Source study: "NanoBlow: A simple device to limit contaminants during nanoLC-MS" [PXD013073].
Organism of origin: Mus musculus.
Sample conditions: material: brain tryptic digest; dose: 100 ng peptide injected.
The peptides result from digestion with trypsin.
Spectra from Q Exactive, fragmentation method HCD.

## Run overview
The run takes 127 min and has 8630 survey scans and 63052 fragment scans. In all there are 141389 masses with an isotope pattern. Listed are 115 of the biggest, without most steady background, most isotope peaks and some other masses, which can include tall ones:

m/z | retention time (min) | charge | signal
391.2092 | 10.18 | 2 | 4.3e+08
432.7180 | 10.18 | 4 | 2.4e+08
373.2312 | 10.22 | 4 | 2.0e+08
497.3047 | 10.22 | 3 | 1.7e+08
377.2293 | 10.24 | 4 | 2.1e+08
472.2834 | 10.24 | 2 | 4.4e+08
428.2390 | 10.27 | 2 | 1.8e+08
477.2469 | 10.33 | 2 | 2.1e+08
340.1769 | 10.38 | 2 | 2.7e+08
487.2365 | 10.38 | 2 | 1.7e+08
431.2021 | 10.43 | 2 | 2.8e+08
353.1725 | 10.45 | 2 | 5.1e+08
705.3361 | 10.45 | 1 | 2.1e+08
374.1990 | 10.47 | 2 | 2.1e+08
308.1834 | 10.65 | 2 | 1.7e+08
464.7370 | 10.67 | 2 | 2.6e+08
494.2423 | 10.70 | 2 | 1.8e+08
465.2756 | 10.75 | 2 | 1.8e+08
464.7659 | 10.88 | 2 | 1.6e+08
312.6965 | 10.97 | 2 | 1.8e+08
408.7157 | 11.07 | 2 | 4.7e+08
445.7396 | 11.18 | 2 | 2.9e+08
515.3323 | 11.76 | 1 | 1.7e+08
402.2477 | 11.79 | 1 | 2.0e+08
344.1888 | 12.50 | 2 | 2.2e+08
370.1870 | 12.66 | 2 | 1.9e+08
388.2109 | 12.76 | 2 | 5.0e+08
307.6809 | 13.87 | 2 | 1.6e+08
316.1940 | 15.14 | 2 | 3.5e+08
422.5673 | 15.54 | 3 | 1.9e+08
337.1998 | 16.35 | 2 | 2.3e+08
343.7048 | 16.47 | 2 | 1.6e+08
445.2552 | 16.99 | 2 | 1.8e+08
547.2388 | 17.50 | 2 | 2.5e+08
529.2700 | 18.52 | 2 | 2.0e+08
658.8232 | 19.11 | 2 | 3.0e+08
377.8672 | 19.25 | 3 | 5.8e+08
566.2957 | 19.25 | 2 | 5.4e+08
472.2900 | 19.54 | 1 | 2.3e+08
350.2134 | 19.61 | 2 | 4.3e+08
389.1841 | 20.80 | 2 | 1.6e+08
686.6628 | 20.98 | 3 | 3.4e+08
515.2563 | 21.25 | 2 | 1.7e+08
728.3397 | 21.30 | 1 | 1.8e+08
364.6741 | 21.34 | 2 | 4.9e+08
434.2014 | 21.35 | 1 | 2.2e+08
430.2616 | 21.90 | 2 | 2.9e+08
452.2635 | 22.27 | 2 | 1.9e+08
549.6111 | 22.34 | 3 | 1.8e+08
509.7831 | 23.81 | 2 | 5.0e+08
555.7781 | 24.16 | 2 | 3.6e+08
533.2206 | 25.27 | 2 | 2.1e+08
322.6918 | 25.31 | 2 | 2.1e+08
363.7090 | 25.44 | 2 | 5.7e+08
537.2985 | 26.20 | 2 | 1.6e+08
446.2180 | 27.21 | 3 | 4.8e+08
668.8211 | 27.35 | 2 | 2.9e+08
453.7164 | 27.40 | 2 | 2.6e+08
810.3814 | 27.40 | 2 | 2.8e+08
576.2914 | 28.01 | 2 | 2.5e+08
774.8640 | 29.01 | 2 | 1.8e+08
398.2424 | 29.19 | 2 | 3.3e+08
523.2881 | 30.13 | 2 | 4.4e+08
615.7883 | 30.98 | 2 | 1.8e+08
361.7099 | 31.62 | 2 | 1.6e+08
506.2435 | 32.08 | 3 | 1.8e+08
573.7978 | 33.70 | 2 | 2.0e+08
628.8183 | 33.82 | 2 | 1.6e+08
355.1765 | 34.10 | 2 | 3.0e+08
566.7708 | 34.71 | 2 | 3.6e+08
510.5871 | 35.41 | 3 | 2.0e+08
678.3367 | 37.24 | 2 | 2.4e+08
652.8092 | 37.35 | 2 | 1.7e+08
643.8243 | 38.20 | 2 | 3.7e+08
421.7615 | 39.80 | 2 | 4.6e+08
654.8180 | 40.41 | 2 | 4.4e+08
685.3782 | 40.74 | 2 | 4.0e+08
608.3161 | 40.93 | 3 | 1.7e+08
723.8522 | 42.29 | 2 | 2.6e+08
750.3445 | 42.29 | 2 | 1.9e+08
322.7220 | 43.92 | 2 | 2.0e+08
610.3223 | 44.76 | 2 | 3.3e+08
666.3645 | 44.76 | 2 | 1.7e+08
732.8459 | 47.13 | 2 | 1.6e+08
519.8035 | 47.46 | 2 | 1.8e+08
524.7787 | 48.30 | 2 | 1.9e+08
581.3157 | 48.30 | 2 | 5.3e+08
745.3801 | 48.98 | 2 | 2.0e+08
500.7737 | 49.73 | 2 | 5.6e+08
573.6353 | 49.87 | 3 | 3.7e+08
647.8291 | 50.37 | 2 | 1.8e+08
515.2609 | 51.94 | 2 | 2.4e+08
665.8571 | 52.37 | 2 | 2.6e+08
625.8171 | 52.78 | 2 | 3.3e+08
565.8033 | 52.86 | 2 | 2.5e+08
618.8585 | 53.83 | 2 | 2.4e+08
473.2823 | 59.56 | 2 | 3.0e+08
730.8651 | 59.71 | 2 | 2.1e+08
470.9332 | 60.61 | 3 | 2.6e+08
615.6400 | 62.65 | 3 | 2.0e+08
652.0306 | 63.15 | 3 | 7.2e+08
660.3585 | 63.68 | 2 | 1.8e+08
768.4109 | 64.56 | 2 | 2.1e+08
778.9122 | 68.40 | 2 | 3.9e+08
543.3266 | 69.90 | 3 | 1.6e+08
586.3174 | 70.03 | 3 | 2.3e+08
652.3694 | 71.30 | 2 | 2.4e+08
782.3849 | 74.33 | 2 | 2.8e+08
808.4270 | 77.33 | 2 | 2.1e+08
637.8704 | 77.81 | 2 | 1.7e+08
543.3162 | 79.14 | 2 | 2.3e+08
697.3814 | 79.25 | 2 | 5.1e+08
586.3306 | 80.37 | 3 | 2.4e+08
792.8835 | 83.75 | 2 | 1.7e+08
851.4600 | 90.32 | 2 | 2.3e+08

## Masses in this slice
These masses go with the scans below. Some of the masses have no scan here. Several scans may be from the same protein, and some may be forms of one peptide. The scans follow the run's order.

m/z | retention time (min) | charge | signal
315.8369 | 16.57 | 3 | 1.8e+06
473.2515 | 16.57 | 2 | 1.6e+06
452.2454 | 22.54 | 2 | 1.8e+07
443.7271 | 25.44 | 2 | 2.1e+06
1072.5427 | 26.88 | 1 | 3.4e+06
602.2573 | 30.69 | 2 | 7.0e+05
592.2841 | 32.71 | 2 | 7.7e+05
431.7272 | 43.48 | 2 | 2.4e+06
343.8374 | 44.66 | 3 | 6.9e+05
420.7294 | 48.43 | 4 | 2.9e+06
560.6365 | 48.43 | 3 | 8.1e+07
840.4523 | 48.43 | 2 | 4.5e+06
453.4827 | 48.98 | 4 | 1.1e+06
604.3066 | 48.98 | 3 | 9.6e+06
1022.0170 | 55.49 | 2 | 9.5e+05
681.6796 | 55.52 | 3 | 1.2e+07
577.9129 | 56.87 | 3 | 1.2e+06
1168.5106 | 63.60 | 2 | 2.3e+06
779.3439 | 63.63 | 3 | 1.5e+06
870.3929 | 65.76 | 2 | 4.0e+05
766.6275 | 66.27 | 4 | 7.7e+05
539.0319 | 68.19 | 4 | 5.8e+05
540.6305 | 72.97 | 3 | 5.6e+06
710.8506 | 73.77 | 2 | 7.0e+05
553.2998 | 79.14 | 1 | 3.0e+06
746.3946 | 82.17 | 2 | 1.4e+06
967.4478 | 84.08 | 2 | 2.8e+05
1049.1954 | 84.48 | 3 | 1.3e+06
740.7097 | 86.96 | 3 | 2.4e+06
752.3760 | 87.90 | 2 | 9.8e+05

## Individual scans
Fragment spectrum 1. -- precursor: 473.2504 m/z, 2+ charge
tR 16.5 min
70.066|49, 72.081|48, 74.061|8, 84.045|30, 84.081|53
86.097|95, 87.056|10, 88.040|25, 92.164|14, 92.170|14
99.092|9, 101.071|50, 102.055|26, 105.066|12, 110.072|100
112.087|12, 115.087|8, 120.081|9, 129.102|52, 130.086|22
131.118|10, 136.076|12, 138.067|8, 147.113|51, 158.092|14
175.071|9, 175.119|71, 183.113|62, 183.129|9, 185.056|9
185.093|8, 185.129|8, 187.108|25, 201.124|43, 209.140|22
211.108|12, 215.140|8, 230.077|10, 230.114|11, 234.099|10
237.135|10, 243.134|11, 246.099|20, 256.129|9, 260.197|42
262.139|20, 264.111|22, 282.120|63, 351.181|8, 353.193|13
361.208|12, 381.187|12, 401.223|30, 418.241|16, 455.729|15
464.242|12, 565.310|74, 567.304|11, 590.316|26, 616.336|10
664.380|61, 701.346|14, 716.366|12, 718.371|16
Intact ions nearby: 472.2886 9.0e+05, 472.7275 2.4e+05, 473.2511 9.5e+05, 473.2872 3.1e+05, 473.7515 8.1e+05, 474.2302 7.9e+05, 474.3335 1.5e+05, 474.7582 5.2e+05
Likeliest peptide: GSHVFTAAR, probability 99%
What each peak is: immonium H 110.072, y5 565.310, y1 175.119, b3 282.120, y6 664.380, immonium V 72.081, y7++ 401.223, b3-H2O 264.111, y4 418.241, y1-NH3 158.092, a4 353.193, prec-H2O++ 464.242, immonium R-NH3 112.087, b4 381.187, immonium F 120.081, immonium T 74.061

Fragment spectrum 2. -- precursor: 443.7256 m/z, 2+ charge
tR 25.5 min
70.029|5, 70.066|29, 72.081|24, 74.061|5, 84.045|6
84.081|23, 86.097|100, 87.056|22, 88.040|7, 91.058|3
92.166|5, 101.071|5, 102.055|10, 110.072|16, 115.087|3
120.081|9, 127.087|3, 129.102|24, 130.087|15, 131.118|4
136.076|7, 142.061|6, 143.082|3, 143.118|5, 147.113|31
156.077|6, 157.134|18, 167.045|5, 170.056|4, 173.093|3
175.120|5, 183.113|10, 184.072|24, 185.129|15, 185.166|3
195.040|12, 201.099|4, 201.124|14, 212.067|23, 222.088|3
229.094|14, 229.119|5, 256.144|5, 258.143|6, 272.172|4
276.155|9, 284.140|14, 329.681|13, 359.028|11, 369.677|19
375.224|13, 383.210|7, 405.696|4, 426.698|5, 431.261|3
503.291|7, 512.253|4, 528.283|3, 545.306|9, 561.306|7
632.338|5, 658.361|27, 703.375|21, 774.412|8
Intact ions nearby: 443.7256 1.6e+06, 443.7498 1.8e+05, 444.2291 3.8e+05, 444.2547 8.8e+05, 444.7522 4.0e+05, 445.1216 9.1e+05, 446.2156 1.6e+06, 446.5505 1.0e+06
Likeliest peptide: NNPWVEK, probability 99%
What each peak is: y1 147.113, immonium P 70.066, y5 658.361, immonium V 72.081, y1-H2O 129.102, b2-NH3 212.067, immonium K-NH3 84.081, a1 87.056, y1-NH3 130.087, b2 229.094, y3 375.224, y5++ 329.681, immonium E 102.055, y2 276.155, int. PWV 383.210, y4 561.306, immonium E-H2O 84.045, y2-H2O 258.143, a2 201.099, int. PWVE 512.253

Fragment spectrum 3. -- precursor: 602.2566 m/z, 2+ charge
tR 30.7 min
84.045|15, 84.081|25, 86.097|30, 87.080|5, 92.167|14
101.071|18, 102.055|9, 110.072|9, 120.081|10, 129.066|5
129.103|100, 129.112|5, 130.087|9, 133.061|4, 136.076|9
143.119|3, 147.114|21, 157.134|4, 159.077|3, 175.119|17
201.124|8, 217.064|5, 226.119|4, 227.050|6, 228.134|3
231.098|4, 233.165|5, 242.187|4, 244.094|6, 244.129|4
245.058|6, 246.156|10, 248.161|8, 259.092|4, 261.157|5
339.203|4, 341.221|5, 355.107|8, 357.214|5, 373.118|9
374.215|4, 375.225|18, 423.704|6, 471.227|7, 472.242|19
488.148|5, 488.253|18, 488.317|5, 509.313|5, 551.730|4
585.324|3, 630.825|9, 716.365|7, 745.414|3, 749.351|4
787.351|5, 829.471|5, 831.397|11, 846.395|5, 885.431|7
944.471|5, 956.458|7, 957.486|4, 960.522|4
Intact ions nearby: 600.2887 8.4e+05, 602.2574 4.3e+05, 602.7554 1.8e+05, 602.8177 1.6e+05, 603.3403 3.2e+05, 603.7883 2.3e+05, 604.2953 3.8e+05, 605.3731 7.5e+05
Likeliest peptide: C(pyrocam)TQDDINQAR, probability 75%
What each peak is: immonium L/I 86.097, immonium Q 101.071, y4 488.253, y1 175.119, immonium Q-NH3 84.045, y7 831.397, y2 246.156, b3 373.118, b3-H2O 355.107, y6 716.365, y4-NH3 471.227, b2 245.058, b2-H2O 227.050, a2 217.064, b4 488.148, immonium R 129.112, y3 374.215

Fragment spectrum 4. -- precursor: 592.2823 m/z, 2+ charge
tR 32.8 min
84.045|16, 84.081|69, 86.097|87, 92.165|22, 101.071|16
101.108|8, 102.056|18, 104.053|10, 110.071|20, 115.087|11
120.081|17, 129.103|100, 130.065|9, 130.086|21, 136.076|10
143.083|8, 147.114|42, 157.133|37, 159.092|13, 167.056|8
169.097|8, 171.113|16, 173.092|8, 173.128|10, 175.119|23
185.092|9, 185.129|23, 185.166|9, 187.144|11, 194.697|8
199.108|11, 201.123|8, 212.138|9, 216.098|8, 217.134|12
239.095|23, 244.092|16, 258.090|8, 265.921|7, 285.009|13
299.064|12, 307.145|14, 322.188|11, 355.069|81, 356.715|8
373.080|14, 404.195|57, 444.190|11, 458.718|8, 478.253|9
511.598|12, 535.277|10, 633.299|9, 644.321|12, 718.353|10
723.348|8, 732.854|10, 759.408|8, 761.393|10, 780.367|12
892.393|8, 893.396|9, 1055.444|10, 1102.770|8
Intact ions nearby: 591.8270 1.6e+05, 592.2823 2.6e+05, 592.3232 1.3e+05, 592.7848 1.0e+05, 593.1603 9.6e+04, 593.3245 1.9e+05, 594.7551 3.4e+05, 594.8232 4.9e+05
Likeliest peptide: KYMELDPC(cam)K, probability 99%
What each peak is: y1-H2O 129.103, immonium L/I 86.097, immonium K-NH3 84.081, y3 404.195, y1 147.114, y1-NH3 130.086, immonium E 102.056, immonium E-H2O 84.045, y2 307.145, b6 780.367, y8 1055.444, immonium M 104.053, immonium Y 136.076, y7 iso1 893.396, a1 101.108, y7 892.393

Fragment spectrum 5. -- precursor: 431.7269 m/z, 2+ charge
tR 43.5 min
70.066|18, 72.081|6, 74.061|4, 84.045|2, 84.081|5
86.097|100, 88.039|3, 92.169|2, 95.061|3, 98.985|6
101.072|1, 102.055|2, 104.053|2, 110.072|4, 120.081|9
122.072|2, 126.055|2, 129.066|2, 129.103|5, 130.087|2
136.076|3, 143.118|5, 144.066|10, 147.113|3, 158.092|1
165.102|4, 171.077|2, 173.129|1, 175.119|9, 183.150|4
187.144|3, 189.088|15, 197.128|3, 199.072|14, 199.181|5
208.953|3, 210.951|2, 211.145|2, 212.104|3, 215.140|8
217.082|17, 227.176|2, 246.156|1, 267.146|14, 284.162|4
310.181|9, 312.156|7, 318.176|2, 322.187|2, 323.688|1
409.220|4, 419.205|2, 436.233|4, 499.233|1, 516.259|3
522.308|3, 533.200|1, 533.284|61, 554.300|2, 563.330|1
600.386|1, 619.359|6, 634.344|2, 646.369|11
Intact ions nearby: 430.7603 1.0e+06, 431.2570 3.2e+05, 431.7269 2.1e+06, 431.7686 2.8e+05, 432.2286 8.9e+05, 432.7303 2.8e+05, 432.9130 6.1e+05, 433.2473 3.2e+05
Likeliest peptide: DTLPNFR, probability 99%
What each peak is: immonium L/I 86.097, y4 533.284, immonium P 70.066, b2 217.082, a2 189.088, y4++ 267.146, b2-H2O 199.072, y5 646.369, immonium F 120.081, y1 175.119, int. TL 215.140, b3-H2O 312.156, int. LP-CO 183.150, y3 436.233, immonium T 74.061, y4-NH3 516.259, a1 88.039, int. PN 212.104, int. TL-CO 187.144, int. TL-H2O 197.128, y2 322.187, y3-NH3 419.205, int. LP 211.145, y5++ 323.688, y1-NH3 158.092

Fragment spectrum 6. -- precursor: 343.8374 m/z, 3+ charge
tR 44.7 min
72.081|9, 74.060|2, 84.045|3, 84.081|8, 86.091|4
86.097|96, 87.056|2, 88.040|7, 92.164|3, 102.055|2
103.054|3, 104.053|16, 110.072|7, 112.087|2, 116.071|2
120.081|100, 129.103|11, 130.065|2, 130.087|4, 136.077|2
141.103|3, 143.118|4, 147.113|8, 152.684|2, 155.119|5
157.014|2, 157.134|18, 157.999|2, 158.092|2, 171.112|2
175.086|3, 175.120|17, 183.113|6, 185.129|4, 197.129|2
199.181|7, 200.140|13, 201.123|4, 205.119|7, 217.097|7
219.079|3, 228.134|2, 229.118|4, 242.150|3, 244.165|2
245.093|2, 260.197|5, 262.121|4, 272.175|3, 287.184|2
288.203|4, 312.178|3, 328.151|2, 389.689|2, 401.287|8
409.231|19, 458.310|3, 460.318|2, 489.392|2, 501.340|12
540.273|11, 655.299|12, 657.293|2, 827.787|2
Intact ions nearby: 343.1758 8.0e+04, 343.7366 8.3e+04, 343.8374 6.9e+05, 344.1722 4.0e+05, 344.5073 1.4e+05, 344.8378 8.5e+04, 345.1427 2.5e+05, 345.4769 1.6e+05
Likeliest peptide: FNIDMPHR, probability 99%
What each peak is: immonium F 120.081, immonium L/I 86.097, y3 409.231, y1 175.120, immonium M 104.053, int. NI-CO 200.140, y5 655.299, y4 540.273, immonium H 110.072, immonium D 88.040, y3++ 205.119, b2 262.121, int. ID-CO 201.123, int. ID 229.118, y2 312.178, y5++ 328.151, int. NI 228.134, y1-NH3 158.092, b2-NH3 245.093, immonium N 87.056, immonium R-NH3 112.087

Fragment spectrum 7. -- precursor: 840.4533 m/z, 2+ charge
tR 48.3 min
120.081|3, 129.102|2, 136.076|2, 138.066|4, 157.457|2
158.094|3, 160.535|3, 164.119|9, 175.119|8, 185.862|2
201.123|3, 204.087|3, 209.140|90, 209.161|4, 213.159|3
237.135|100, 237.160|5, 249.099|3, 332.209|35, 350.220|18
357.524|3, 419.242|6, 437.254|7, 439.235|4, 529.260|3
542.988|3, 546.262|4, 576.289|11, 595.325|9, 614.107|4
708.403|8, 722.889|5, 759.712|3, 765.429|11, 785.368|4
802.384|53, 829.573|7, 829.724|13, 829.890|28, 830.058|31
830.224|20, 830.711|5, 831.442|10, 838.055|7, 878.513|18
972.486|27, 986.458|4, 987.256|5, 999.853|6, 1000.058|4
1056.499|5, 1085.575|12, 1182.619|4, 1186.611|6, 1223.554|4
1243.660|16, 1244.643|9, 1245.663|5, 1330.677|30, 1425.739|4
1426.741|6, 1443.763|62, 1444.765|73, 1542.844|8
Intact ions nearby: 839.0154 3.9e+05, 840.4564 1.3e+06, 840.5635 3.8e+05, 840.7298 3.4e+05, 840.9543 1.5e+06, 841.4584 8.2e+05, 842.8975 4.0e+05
Likeliest peptide: HVLSGTLGIPEHTYR, probability 99%
What each peak is: b2 237.135, a2 209.140, y13 iso1 1444.765, y13 1443.763, y6 802.384, b3-H2O 332.209, y12 1330.677, y8 972.486, b3 350.220, b9 878.513, y11 1243.660, y9 1085.575, y4 576.289, b8 765.429, prec-H2O++ 831.442, b6 595.325, b7 708.403, y14 1542.844, y1 175.119, b4 437.254, y10 1186.611, b4-H2O 419.242, y13-NH3 1426.741, y6-NH3 785.368, y13-H2O 1425.739, y3 439.235, int. LS 201.123, y1-NH3 158.094, int. VL 213.159, immonium Y 136.076

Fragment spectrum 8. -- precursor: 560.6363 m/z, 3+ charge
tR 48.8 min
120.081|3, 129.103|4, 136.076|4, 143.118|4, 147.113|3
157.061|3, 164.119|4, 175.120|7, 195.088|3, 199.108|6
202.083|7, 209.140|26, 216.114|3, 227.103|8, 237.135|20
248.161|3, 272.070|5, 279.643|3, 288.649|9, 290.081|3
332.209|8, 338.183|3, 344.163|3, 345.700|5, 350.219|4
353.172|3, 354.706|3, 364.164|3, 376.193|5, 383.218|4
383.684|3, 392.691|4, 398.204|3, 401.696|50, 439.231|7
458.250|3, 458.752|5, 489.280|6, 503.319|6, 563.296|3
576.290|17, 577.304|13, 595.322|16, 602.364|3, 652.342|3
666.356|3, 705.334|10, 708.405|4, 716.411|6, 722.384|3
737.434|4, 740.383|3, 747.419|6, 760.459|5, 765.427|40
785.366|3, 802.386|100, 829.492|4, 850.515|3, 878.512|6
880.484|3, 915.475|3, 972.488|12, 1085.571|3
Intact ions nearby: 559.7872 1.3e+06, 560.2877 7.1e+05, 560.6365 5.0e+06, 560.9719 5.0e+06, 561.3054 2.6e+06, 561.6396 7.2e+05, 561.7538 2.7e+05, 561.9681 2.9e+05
Same neutral mass as scan 7, at another charge. Recurring here: scan 7's b8, b9, y1, y3, y4, y6, y8 and y9.
Likeliest peptide: HVLSGTLGIPEHTYR, probability 99%
What each peak is: y6 802.386, y6++ 401.696, b8 765.427, a2 209.140, b2 237.135, y4 576.290, b6 595.322, y8 972.488, y5 705.334, y4++ 288.649, b3-H2O 332.209, int. PE 227.103, y1 175.120, y3 439.231, b8-H2O 747.419, int. PE-CO 199.108, b9 878.512, b7-H2O++ 345.700, b3 350.219, a8 737.434, b8++ 383.218, b7 708.405, immonium Y 136.076, y6-H2O++ 392.691, y6-NH3 785.366, a9 850.515, y2 338.183, y9 1085.571, y7 915.475, y5-H2O++ 344.163, int. PEH 364.164, y4-H2O++ 279.643, b7++ 354.706, y13++ 722.384, y5++ 353.172

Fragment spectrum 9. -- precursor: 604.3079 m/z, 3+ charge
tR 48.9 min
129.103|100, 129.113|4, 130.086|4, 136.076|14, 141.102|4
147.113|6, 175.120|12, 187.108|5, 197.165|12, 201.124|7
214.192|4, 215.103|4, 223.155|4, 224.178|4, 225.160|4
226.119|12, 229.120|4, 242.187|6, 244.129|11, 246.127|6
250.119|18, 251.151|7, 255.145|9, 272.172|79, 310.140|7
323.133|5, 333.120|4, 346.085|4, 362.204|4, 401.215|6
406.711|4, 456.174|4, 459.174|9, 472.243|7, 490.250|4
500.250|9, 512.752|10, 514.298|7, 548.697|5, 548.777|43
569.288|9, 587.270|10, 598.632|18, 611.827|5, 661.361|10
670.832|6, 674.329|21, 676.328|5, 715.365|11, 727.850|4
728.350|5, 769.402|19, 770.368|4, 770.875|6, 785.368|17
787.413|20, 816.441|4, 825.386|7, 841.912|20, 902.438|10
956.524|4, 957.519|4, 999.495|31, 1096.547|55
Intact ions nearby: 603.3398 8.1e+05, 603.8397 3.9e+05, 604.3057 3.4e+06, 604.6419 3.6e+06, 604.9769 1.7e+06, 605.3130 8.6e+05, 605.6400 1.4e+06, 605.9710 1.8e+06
Likeliest peptide: KLDDDKPPDIC(cam)LEPR, probability 99%
What each peak is: y2 272.172, y9 1096.547, y9++ 548.777, y8 999.495, y5 674.329, y14++ 841.912, y6 787.413, y6-H2O 769.402, prec-NH3+++ 598.632, y13++ 785.368, y1 175.120, b6 715.365, int. DK 244.129, b9++ 512.752, y7 902.438, b5 587.270, b10++ 569.288, y2-NH3 255.145, y8++ 500.250, int. LDDD 459.174, int. PPD 310.140, b4 472.243, int. LD-CO 201.124, y4 514.298, b2 242.187, y3 401.215, b13++ iso1 770.875, y12++ iso1 728.350, b13++ 770.368, b2-NH3 225.160, a2 214.192, b2-H2O 224.178, b7++ 406.711, y12++ 727.850, immonium R 129.113, int. LD 229.120

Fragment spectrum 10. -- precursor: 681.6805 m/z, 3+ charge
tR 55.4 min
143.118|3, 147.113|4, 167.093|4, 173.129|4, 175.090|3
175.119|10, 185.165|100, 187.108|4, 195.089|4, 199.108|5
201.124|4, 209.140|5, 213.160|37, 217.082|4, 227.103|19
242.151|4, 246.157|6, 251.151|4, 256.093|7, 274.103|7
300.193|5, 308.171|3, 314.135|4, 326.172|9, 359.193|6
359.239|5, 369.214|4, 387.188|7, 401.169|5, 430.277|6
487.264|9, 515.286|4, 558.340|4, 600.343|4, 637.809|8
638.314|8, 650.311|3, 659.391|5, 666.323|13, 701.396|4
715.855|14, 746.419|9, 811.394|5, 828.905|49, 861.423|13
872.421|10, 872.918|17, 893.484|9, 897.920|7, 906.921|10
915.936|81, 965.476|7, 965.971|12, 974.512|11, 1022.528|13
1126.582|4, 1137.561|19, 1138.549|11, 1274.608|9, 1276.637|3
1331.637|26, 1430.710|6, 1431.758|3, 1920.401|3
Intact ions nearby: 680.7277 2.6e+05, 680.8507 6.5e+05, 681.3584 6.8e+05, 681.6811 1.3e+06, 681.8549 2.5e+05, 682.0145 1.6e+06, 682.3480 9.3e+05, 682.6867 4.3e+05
Likeliest peptide: LVSSPEVGHDEFSTQALAR, probability 99%
What each peak is: a2 185.165, y17++ 915.936, y15++ 828.905, b2 213.160, y12 1331.637, int. PE 227.103, y10 1137.561, y16++ iso1 872.918, y13++ 715.855, y12++ 666.323, y9 1022.528, y18++ iso1 965.971, y16++ 872.421, y1 175.119, y17-H2O++ 906.921, y7 746.419, int. PEV 326.172, y11 1274.608, y8 893.484, y11++ iso1 638.314, y11++ 637.809, y18++ 965.476, y13 1430.710, y2 246.157, y4 430.277, int. PE-CO 199.108, y6 659.391, int. SSPE 401.169, b3 300.193, y3 359.239, int. VS 187.108, int. GH-CO 167.093, int. SPE 314.135, int. GH 195.089, y5 558.340, b4-H2O 369.214

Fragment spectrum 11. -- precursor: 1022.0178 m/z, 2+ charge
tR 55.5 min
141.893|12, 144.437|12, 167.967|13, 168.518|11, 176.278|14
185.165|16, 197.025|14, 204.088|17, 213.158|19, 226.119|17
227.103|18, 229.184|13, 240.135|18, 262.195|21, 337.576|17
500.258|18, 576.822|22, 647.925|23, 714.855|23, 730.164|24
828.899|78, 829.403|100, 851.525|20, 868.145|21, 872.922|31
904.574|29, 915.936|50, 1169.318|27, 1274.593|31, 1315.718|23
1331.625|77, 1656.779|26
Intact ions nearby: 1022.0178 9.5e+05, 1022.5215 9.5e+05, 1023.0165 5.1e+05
Same neutral mass as scan 10, at another charge and at about the same time. The peaks in common include scan 10's b2, y11, y12, y15++ and y17++.
Likeliest peptide: LVSSPEVGHDEFSTQALAR, probability 60%
What each peak is: y15++ iso1 829.403, y15++ 828.899, y12 1331.625, y17++ 915.936, y11 1274.593, y15 1656.779, b2 213.158, a2 185.165

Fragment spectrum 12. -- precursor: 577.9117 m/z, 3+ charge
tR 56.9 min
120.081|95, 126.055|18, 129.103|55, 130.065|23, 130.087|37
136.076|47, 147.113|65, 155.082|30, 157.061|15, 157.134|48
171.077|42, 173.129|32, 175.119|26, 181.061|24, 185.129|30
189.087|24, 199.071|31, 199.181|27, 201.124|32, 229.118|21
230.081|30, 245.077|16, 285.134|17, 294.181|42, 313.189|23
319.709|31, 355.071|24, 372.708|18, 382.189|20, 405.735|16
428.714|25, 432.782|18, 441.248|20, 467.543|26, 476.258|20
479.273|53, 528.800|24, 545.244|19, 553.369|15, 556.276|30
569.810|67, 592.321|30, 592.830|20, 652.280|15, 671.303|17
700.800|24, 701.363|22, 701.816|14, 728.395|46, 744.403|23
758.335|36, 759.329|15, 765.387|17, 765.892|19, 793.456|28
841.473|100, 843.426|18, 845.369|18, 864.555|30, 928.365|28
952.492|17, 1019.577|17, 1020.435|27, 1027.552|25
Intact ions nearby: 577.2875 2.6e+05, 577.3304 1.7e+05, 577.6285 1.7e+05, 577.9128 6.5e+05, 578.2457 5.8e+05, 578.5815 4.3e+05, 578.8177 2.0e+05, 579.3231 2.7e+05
Likeliest peptide: ESDPFHSSSSDDFFK, probability 99%
What each peak is: immonium F 120.081, y1 147.113, y1-H2O 129.103, y2 294.181, y1-NH3 130.087, y6 758.335, b2-H2O 199.071, y4 556.276, y12+++ 467.543, y12++ 700.800, a2 189.087, int. PFH 382.189, y3 441.248, y7 845.369, y5 671.303, y11++ 652.280

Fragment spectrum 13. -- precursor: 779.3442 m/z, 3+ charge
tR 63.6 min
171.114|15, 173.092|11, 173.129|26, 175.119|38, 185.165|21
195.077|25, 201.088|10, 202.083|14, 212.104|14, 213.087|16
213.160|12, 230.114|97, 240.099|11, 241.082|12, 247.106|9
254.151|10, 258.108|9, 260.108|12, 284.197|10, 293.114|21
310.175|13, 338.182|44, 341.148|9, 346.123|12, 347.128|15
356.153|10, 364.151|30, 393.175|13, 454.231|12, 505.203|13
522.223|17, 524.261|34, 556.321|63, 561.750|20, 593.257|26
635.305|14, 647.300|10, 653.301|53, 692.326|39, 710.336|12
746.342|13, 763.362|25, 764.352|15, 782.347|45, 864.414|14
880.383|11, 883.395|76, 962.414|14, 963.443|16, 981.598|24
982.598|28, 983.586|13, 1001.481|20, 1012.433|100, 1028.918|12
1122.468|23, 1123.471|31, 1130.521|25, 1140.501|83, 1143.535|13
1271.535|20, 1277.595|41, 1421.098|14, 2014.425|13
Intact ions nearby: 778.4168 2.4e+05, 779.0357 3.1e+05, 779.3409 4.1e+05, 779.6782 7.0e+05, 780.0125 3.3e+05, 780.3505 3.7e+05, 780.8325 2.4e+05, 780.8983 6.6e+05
Likeliest peptide: TQYEAVATSNMQETEEWYR, probability 99%
What each peak is: y7 1012.433, b2 230.114, y8 1140.501, y6 883.395, y4 653.301, y5 782.347, y2 338.182, b6 692.326, y1 175.119, y3 524.261, y8-NH3 1123.471, int. YEA 364.151, b5 593.257, b7 763.362, int. YE 293.114, y8-H2O++ 561.750, y9 1271.535, b4 522.223, b2-NH3 213.087, int. AV 171.114, int. SN 202.083, b8 864.414, b2-H2O 212.104, b3 393.175, b7-NH3 746.342, int. MQ 260.108, int. AT 173.092, int. QE-H2O 240.099, int. EA 201.088, int. QE 258.108

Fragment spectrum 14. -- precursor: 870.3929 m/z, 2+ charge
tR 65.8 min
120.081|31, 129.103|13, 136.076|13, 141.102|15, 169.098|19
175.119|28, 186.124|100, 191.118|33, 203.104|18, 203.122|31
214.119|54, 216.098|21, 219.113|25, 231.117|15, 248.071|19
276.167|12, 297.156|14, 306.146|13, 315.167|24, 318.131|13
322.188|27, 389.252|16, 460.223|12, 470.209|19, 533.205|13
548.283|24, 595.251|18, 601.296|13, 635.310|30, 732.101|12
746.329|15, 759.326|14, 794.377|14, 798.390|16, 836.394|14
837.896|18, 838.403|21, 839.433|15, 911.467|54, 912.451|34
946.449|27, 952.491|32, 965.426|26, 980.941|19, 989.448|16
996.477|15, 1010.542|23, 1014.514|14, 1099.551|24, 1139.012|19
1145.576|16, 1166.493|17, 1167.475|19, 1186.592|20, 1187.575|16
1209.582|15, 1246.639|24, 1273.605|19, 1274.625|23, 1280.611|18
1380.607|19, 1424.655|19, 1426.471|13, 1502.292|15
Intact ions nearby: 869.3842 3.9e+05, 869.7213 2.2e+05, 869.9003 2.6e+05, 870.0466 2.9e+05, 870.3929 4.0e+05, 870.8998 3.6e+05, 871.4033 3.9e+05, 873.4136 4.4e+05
Likeliest peptide: AFSC(cam)SSFNSNTFLTR picked at isotope +1, probability 70%
What each peak is: a2 191.118, y8 952.491, immonium F 120.081, y1 175.119, b2 219.113, y9 1099.551, y10 1186.592, y3 389.252, b3 306.146, y2 276.167

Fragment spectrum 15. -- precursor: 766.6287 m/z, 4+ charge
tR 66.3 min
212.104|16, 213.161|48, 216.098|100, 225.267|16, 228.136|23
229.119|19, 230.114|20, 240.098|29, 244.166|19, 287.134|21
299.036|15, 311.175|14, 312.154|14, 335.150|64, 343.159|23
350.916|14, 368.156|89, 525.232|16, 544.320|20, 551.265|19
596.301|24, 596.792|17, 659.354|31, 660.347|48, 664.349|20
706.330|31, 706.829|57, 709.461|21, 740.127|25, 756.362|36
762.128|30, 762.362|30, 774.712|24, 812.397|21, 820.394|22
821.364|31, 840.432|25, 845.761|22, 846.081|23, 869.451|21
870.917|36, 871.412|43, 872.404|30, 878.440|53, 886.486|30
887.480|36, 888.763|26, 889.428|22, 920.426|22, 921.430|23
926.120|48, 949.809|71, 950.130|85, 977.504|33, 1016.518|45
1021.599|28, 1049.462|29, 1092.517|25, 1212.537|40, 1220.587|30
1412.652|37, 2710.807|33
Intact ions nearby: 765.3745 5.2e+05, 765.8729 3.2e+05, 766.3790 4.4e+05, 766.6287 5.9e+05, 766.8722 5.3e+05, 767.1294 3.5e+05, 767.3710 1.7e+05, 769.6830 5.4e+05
Likeliest peptide: NTALETLHQN(deam)SITQVSIYEVDKQDC(cam)R, probability 40%; alternatively NTALETLHQNSITQVSIYEVDKQDC(cam)R picked at isotope +1, probability 35%; alternatively NTALETLHQ(deam)NSITQVSIYEVDKQDC(cam)R, probability 20%
What each peak is (top candidate): b2 216.098, y24+++ 950.130, y2 335.150, y11++ 706.829, y14++ iso1 871.412, y9 1212.537, y11 1412.652, y14++ 870.917, y12++ 756.362, y6 821.364, y5 706.330, prec-H2O++++ 762.128, prec-NH3++++ 762.362, y8 1049.462, y22+++ 888.763, y18++ 1092.517, y7 iso1 921.430, y13++ 820.394, y7 920.426, b3 287.134, b11-H2O++ 596.792, y8++ 525.232

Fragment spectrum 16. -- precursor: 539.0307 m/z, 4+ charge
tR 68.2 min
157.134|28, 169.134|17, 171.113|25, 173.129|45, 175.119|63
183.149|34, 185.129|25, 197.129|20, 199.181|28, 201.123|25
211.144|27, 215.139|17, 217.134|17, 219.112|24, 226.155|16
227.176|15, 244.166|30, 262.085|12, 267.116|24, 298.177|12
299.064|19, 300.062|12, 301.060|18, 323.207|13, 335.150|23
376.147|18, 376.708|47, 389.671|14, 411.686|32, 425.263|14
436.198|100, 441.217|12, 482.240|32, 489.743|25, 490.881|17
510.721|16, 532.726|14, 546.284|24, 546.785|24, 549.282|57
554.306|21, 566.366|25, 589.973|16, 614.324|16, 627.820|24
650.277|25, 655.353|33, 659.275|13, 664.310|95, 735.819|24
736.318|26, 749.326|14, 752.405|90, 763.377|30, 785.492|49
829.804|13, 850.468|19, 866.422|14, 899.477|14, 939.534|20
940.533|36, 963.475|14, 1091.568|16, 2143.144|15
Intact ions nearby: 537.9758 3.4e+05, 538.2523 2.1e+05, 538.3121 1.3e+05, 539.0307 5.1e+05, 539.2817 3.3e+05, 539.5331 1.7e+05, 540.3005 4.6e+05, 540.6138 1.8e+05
Likeliest peptide: NKDHPAFAPLYFPTELHR, probability 99%
What each peak is: y6 752.405, y1 175.119, y6++ 376.708, y5 655.353, b9++ 489.743, b10++ iso1 546.785, b11++ 627.820, b10++ 546.284, y4 554.306, b10 1091.568, y3 425.263, y7 899.477, b8++ 441.217

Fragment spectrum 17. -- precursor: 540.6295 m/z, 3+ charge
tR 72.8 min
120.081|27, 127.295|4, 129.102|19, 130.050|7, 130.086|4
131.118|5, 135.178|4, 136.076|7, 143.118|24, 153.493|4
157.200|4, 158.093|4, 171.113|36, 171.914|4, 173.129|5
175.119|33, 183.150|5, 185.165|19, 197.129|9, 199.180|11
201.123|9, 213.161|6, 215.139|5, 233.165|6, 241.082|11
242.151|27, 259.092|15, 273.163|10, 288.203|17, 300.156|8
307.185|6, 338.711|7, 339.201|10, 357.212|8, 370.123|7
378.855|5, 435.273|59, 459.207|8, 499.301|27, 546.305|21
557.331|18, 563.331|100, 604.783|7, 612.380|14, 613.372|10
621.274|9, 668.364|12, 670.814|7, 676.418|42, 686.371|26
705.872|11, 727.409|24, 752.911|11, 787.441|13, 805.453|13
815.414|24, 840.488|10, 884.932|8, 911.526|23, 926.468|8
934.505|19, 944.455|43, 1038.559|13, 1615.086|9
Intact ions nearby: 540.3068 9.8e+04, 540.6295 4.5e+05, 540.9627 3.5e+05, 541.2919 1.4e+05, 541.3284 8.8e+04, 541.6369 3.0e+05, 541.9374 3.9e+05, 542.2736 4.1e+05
Likeliest peptide: KVESLEEEIQFLR, probability 99%
What each peak is: y4 563.331, y3 435.273, b8 944.455, y5 676.418, y1 175.119, int. IQ 242.151, immonium F 120.081, b6 686.371, b7 815.414, y4-NH3 546.305, y7 934.505, b5 557.331, y2 288.203, int. EE 259.092, y6 805.453, y6-H2O 787.441, b6-H2O 668.364, int. EE-H2O 241.082, b3-H2O 339.201, int. SL 201.123, b3 357.212, int. ESLE 459.207, y5++ 338.711, int. SL-CO 173.129, y1-NH3 158.093

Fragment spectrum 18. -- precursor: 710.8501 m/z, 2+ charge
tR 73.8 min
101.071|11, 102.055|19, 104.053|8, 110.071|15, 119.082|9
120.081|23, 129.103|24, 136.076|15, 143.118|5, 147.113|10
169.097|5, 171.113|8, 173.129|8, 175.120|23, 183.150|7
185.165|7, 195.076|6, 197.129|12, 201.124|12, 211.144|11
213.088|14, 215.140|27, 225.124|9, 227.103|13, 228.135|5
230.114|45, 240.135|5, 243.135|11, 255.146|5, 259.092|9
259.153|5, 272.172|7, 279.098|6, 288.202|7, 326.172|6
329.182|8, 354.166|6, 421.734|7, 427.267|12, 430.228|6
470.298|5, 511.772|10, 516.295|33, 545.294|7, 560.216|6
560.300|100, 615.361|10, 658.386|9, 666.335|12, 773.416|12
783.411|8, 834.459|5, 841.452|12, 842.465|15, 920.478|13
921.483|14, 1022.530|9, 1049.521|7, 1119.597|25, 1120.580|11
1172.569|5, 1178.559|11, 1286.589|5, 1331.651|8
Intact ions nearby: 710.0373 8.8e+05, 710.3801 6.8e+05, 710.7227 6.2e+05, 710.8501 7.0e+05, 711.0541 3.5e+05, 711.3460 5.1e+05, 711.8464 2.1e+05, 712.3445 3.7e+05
Likeliest peptide: EIEEFDGLEALR, probability 99%
What each peak is: a2 215.140, y1 175.120, immonium F 120.081, a1 102.055, y8 iso1 921.483, y8 920.478, y7 773.416, y10 1178.559, b2 243.135, b2-H2O 225.124, y6 658.386, y9 1049.521, y2 288.202, b3-H2O 354.166

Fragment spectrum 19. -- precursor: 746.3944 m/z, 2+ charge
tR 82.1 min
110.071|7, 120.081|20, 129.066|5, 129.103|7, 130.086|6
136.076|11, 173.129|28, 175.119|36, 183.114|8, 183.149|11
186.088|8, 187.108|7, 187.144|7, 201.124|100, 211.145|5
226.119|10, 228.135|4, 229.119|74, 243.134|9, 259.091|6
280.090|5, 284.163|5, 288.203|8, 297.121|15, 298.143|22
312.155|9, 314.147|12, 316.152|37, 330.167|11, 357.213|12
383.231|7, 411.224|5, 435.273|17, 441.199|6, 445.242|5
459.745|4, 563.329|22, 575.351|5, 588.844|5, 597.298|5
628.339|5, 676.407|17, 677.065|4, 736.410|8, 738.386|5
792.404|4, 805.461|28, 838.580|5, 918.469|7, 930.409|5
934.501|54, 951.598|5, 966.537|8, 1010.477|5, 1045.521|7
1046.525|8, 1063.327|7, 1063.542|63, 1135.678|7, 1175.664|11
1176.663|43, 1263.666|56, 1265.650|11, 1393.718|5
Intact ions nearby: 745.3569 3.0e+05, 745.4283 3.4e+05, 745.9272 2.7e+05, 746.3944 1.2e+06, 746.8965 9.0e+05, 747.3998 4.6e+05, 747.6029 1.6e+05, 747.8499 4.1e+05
Against scan 17, the neutral mass is about 128.09 Da lighter. Shared peaks include scan 17's y1, y2, y3, y4, y5, y6 and y7. Shifted by that mass: that scan's b3 to 229.119 (b2 here).
Likeliest peptide: VESLEEEIQFLR, probability 99%
What each peak is: a2 201.124, b2 229.119, y8 1063.542, y10 1263.666, y7 934.501, b3 316.152, y1 175.119, y6 805.461, b3-H2O 298.143, y4 563.329, immonium F 120.081, y5 676.407, y3 435.273, int. ESL 330.167, int. LE 243.134, int. ESL-H2O 312.155, y2 288.203, y8-NH3 1046.525, y8-H2O 1045.521, int. EE 259.091, b4-H2O 411.224

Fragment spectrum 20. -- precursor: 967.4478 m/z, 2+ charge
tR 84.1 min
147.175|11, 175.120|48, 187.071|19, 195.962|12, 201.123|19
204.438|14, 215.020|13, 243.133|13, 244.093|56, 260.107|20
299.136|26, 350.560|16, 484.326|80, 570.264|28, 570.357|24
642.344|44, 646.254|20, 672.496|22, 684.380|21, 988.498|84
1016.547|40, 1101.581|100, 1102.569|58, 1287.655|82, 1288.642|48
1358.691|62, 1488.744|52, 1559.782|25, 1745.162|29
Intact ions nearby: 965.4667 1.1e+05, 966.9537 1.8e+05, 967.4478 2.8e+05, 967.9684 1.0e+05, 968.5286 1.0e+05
Likeliest peptide: DAGMAEAWLC(cam)SQEPLVR picked at isotope +1, probability 80%
What each peak is: y9 1101.581, y8 988.498, y10 1287.655, y4 484.326, y11 1358.691, b3 244.093, y1 175.120, b7 646.254, int. AGM 260.107, b2 187.071

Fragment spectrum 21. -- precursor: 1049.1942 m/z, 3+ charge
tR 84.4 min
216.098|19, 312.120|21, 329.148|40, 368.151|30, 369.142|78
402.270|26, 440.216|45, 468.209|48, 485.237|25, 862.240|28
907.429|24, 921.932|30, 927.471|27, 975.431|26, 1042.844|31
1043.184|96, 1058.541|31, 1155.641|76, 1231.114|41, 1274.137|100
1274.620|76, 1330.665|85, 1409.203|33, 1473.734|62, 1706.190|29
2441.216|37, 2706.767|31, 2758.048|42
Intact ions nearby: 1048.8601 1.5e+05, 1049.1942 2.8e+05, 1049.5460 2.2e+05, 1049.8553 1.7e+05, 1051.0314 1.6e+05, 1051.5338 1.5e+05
Likeliest peptide: QAEGVLSSQ(deam)EYVLSHTEMPGTLQAADAAIK, probability 50%; alternatively QAEGVLSSQEYVLSHTEMPGTLQAADAAIK picked at isotope +1, probability 35%
A deamidated peptide is hard to tell from a heavier isotope of the unmodified one.
What each peak is (top candidate): prec-H2O+++ 1043.184, b4-NH3 369.142, y24++ 1274.620, y12 1155.641, y28++ 1473.734, b5-NH3 468.209, y23++ 1231.114, b3 329.148, y27++ 1409.203, y20++ 1058.541, b17-NH3++ 921.932, b4-H2O 368.151, y18++ 927.471, y4 402.270, b5 485.237, b3-NH3 312.120

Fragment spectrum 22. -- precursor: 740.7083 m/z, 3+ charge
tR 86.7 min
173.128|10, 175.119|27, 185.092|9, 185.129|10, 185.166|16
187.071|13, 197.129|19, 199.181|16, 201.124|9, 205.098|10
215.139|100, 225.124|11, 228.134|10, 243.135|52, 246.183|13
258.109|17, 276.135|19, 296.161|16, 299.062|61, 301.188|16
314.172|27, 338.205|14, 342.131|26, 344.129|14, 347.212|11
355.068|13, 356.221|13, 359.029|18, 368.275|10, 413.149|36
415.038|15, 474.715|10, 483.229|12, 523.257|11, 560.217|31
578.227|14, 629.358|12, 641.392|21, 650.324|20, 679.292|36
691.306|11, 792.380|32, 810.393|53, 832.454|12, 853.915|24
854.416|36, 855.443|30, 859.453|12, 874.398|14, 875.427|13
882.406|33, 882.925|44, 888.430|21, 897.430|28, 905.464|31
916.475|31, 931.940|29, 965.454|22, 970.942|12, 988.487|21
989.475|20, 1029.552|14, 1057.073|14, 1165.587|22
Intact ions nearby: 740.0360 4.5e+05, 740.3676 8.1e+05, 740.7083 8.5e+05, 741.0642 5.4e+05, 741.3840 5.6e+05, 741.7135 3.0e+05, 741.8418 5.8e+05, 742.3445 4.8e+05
Likeliest peptide: ELALSSPEDLTQDFEELKR, probability 90%
What each peak is: a2 215.139, y13++ 810.393, b2 243.135, y14++ iso1 854.416, y15++ 897.430, b3 314.172, y1 175.119, int. PED 342.131, y14++ 853.915, y9 1165.587, y15-H2O++ 888.430, b3-H2O 296.161, b2-H2O 225.124

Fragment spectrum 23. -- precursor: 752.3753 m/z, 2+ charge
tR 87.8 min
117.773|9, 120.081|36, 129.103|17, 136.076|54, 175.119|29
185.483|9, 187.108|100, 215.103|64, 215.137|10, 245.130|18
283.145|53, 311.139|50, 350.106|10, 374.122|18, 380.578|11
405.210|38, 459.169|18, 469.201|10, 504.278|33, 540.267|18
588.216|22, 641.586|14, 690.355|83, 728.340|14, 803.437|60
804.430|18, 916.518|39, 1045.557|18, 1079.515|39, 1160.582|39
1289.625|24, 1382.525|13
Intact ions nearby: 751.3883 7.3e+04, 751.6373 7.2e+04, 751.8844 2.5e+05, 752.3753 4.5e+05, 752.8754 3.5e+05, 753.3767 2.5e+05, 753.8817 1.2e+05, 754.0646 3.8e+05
Likeliest peptide: DVEDEILWVTER, probability 99%
What each peak is: a2 187.108, y5 690.355, b2 215.103, y6 803.437, y9 1160.582, y7 916.518, y3 405.210, y4 504.278, y1 175.119, y10 1289.625, b5 588.216, b4 459.169, y8 1045.557

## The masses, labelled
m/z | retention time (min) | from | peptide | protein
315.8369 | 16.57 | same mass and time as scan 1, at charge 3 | GSHVFTAAR | Ssb
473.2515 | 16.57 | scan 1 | GSHVFTAAR | Ssb
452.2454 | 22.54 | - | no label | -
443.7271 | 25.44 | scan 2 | NNPWVEK | Gng13
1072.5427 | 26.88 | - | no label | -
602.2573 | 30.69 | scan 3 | C(pyrocam)TQDDINQAR (uncertain) | Eps15l1, if the peptide is right
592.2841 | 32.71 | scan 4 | KYMELDPC(cam)K | Rasal1
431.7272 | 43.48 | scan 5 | DTLPNFR | Dnm3
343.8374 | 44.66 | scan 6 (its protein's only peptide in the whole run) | FNIDMPHR | Prkcd (rests on one peptide)
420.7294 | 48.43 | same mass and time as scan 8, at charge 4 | HVLSGTLGIPEHTYR | Thy1
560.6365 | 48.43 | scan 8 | HVLSGTLGIPEHTYR | Thy1
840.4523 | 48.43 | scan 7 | HVLSGTLGIPEHTYR | Thy1
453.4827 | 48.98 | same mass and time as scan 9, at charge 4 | KLDDDKPPDIC(cam)LEPR | Phf24
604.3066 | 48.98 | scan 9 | KLDDDKPPDIC(cam)LEPR | Phf24
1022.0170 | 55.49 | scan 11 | LVSSPEVGHDEFSTQALAR (uncertain) | Sptbn2, if the peptide is right
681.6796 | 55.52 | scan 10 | LVSSPEVGHDEFSTQALAR | Sptbn2
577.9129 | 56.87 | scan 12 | ESDPFHSSSSDDFFK | Eps15l1
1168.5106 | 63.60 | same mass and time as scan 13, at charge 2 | TQYEAVATSNMQETEEWYR | Gfap
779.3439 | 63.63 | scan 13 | TQYEAVATSNMQETEEWYR | Gfap
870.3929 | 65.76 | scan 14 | AFSC(cam)SSFNSNTFLTR picked at isotope +1 (uncertain) | Rangap1, if the peptide is right
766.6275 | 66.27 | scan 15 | NTALETLHQN(deam)SITQVSIYEVDKQDC(cam)R (modification uncertain) | Arpc1a
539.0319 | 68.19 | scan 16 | NKDHPAFAPLYFPTELHR | Hmox2
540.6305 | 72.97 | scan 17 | KVESLEEEIQFLR | Gfap
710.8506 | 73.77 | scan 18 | EIEEFDGLEALR | Rangap1
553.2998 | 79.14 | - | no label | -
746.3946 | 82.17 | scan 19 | VESLEEEIQFLR | Gfap
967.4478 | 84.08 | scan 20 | DAGMAEAWLC(cam)SQEPLVR picked at isotope +1 (uncertain) | Sptbn2, if the peptide is right
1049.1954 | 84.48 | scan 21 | QAEGVLSSQ(deam)EYVLSHTEMPGTLQAADAAIK (uncertain) | Sptbn2
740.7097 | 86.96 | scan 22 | ELALSSPEDLTQDFEELKR | Map1a
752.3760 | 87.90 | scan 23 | DVEDEILWVTER | Sptbn2

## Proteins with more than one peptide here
- Scans 10, 21 and 23: 3 peptides of Spectrin beta chain (Sptbn2, Q68FG2). These scans cover residues 769-787, 1183-1212 and 1496-1507 of its 2388 residues. Scans 11 and 20 may belong here too.
- Scans 13, 17 and 19: 3 peptides of Glial fibrillary acidic protein (Gfap, P03995). These scans cover residues 186-198 and 237-255 of its 430 residues.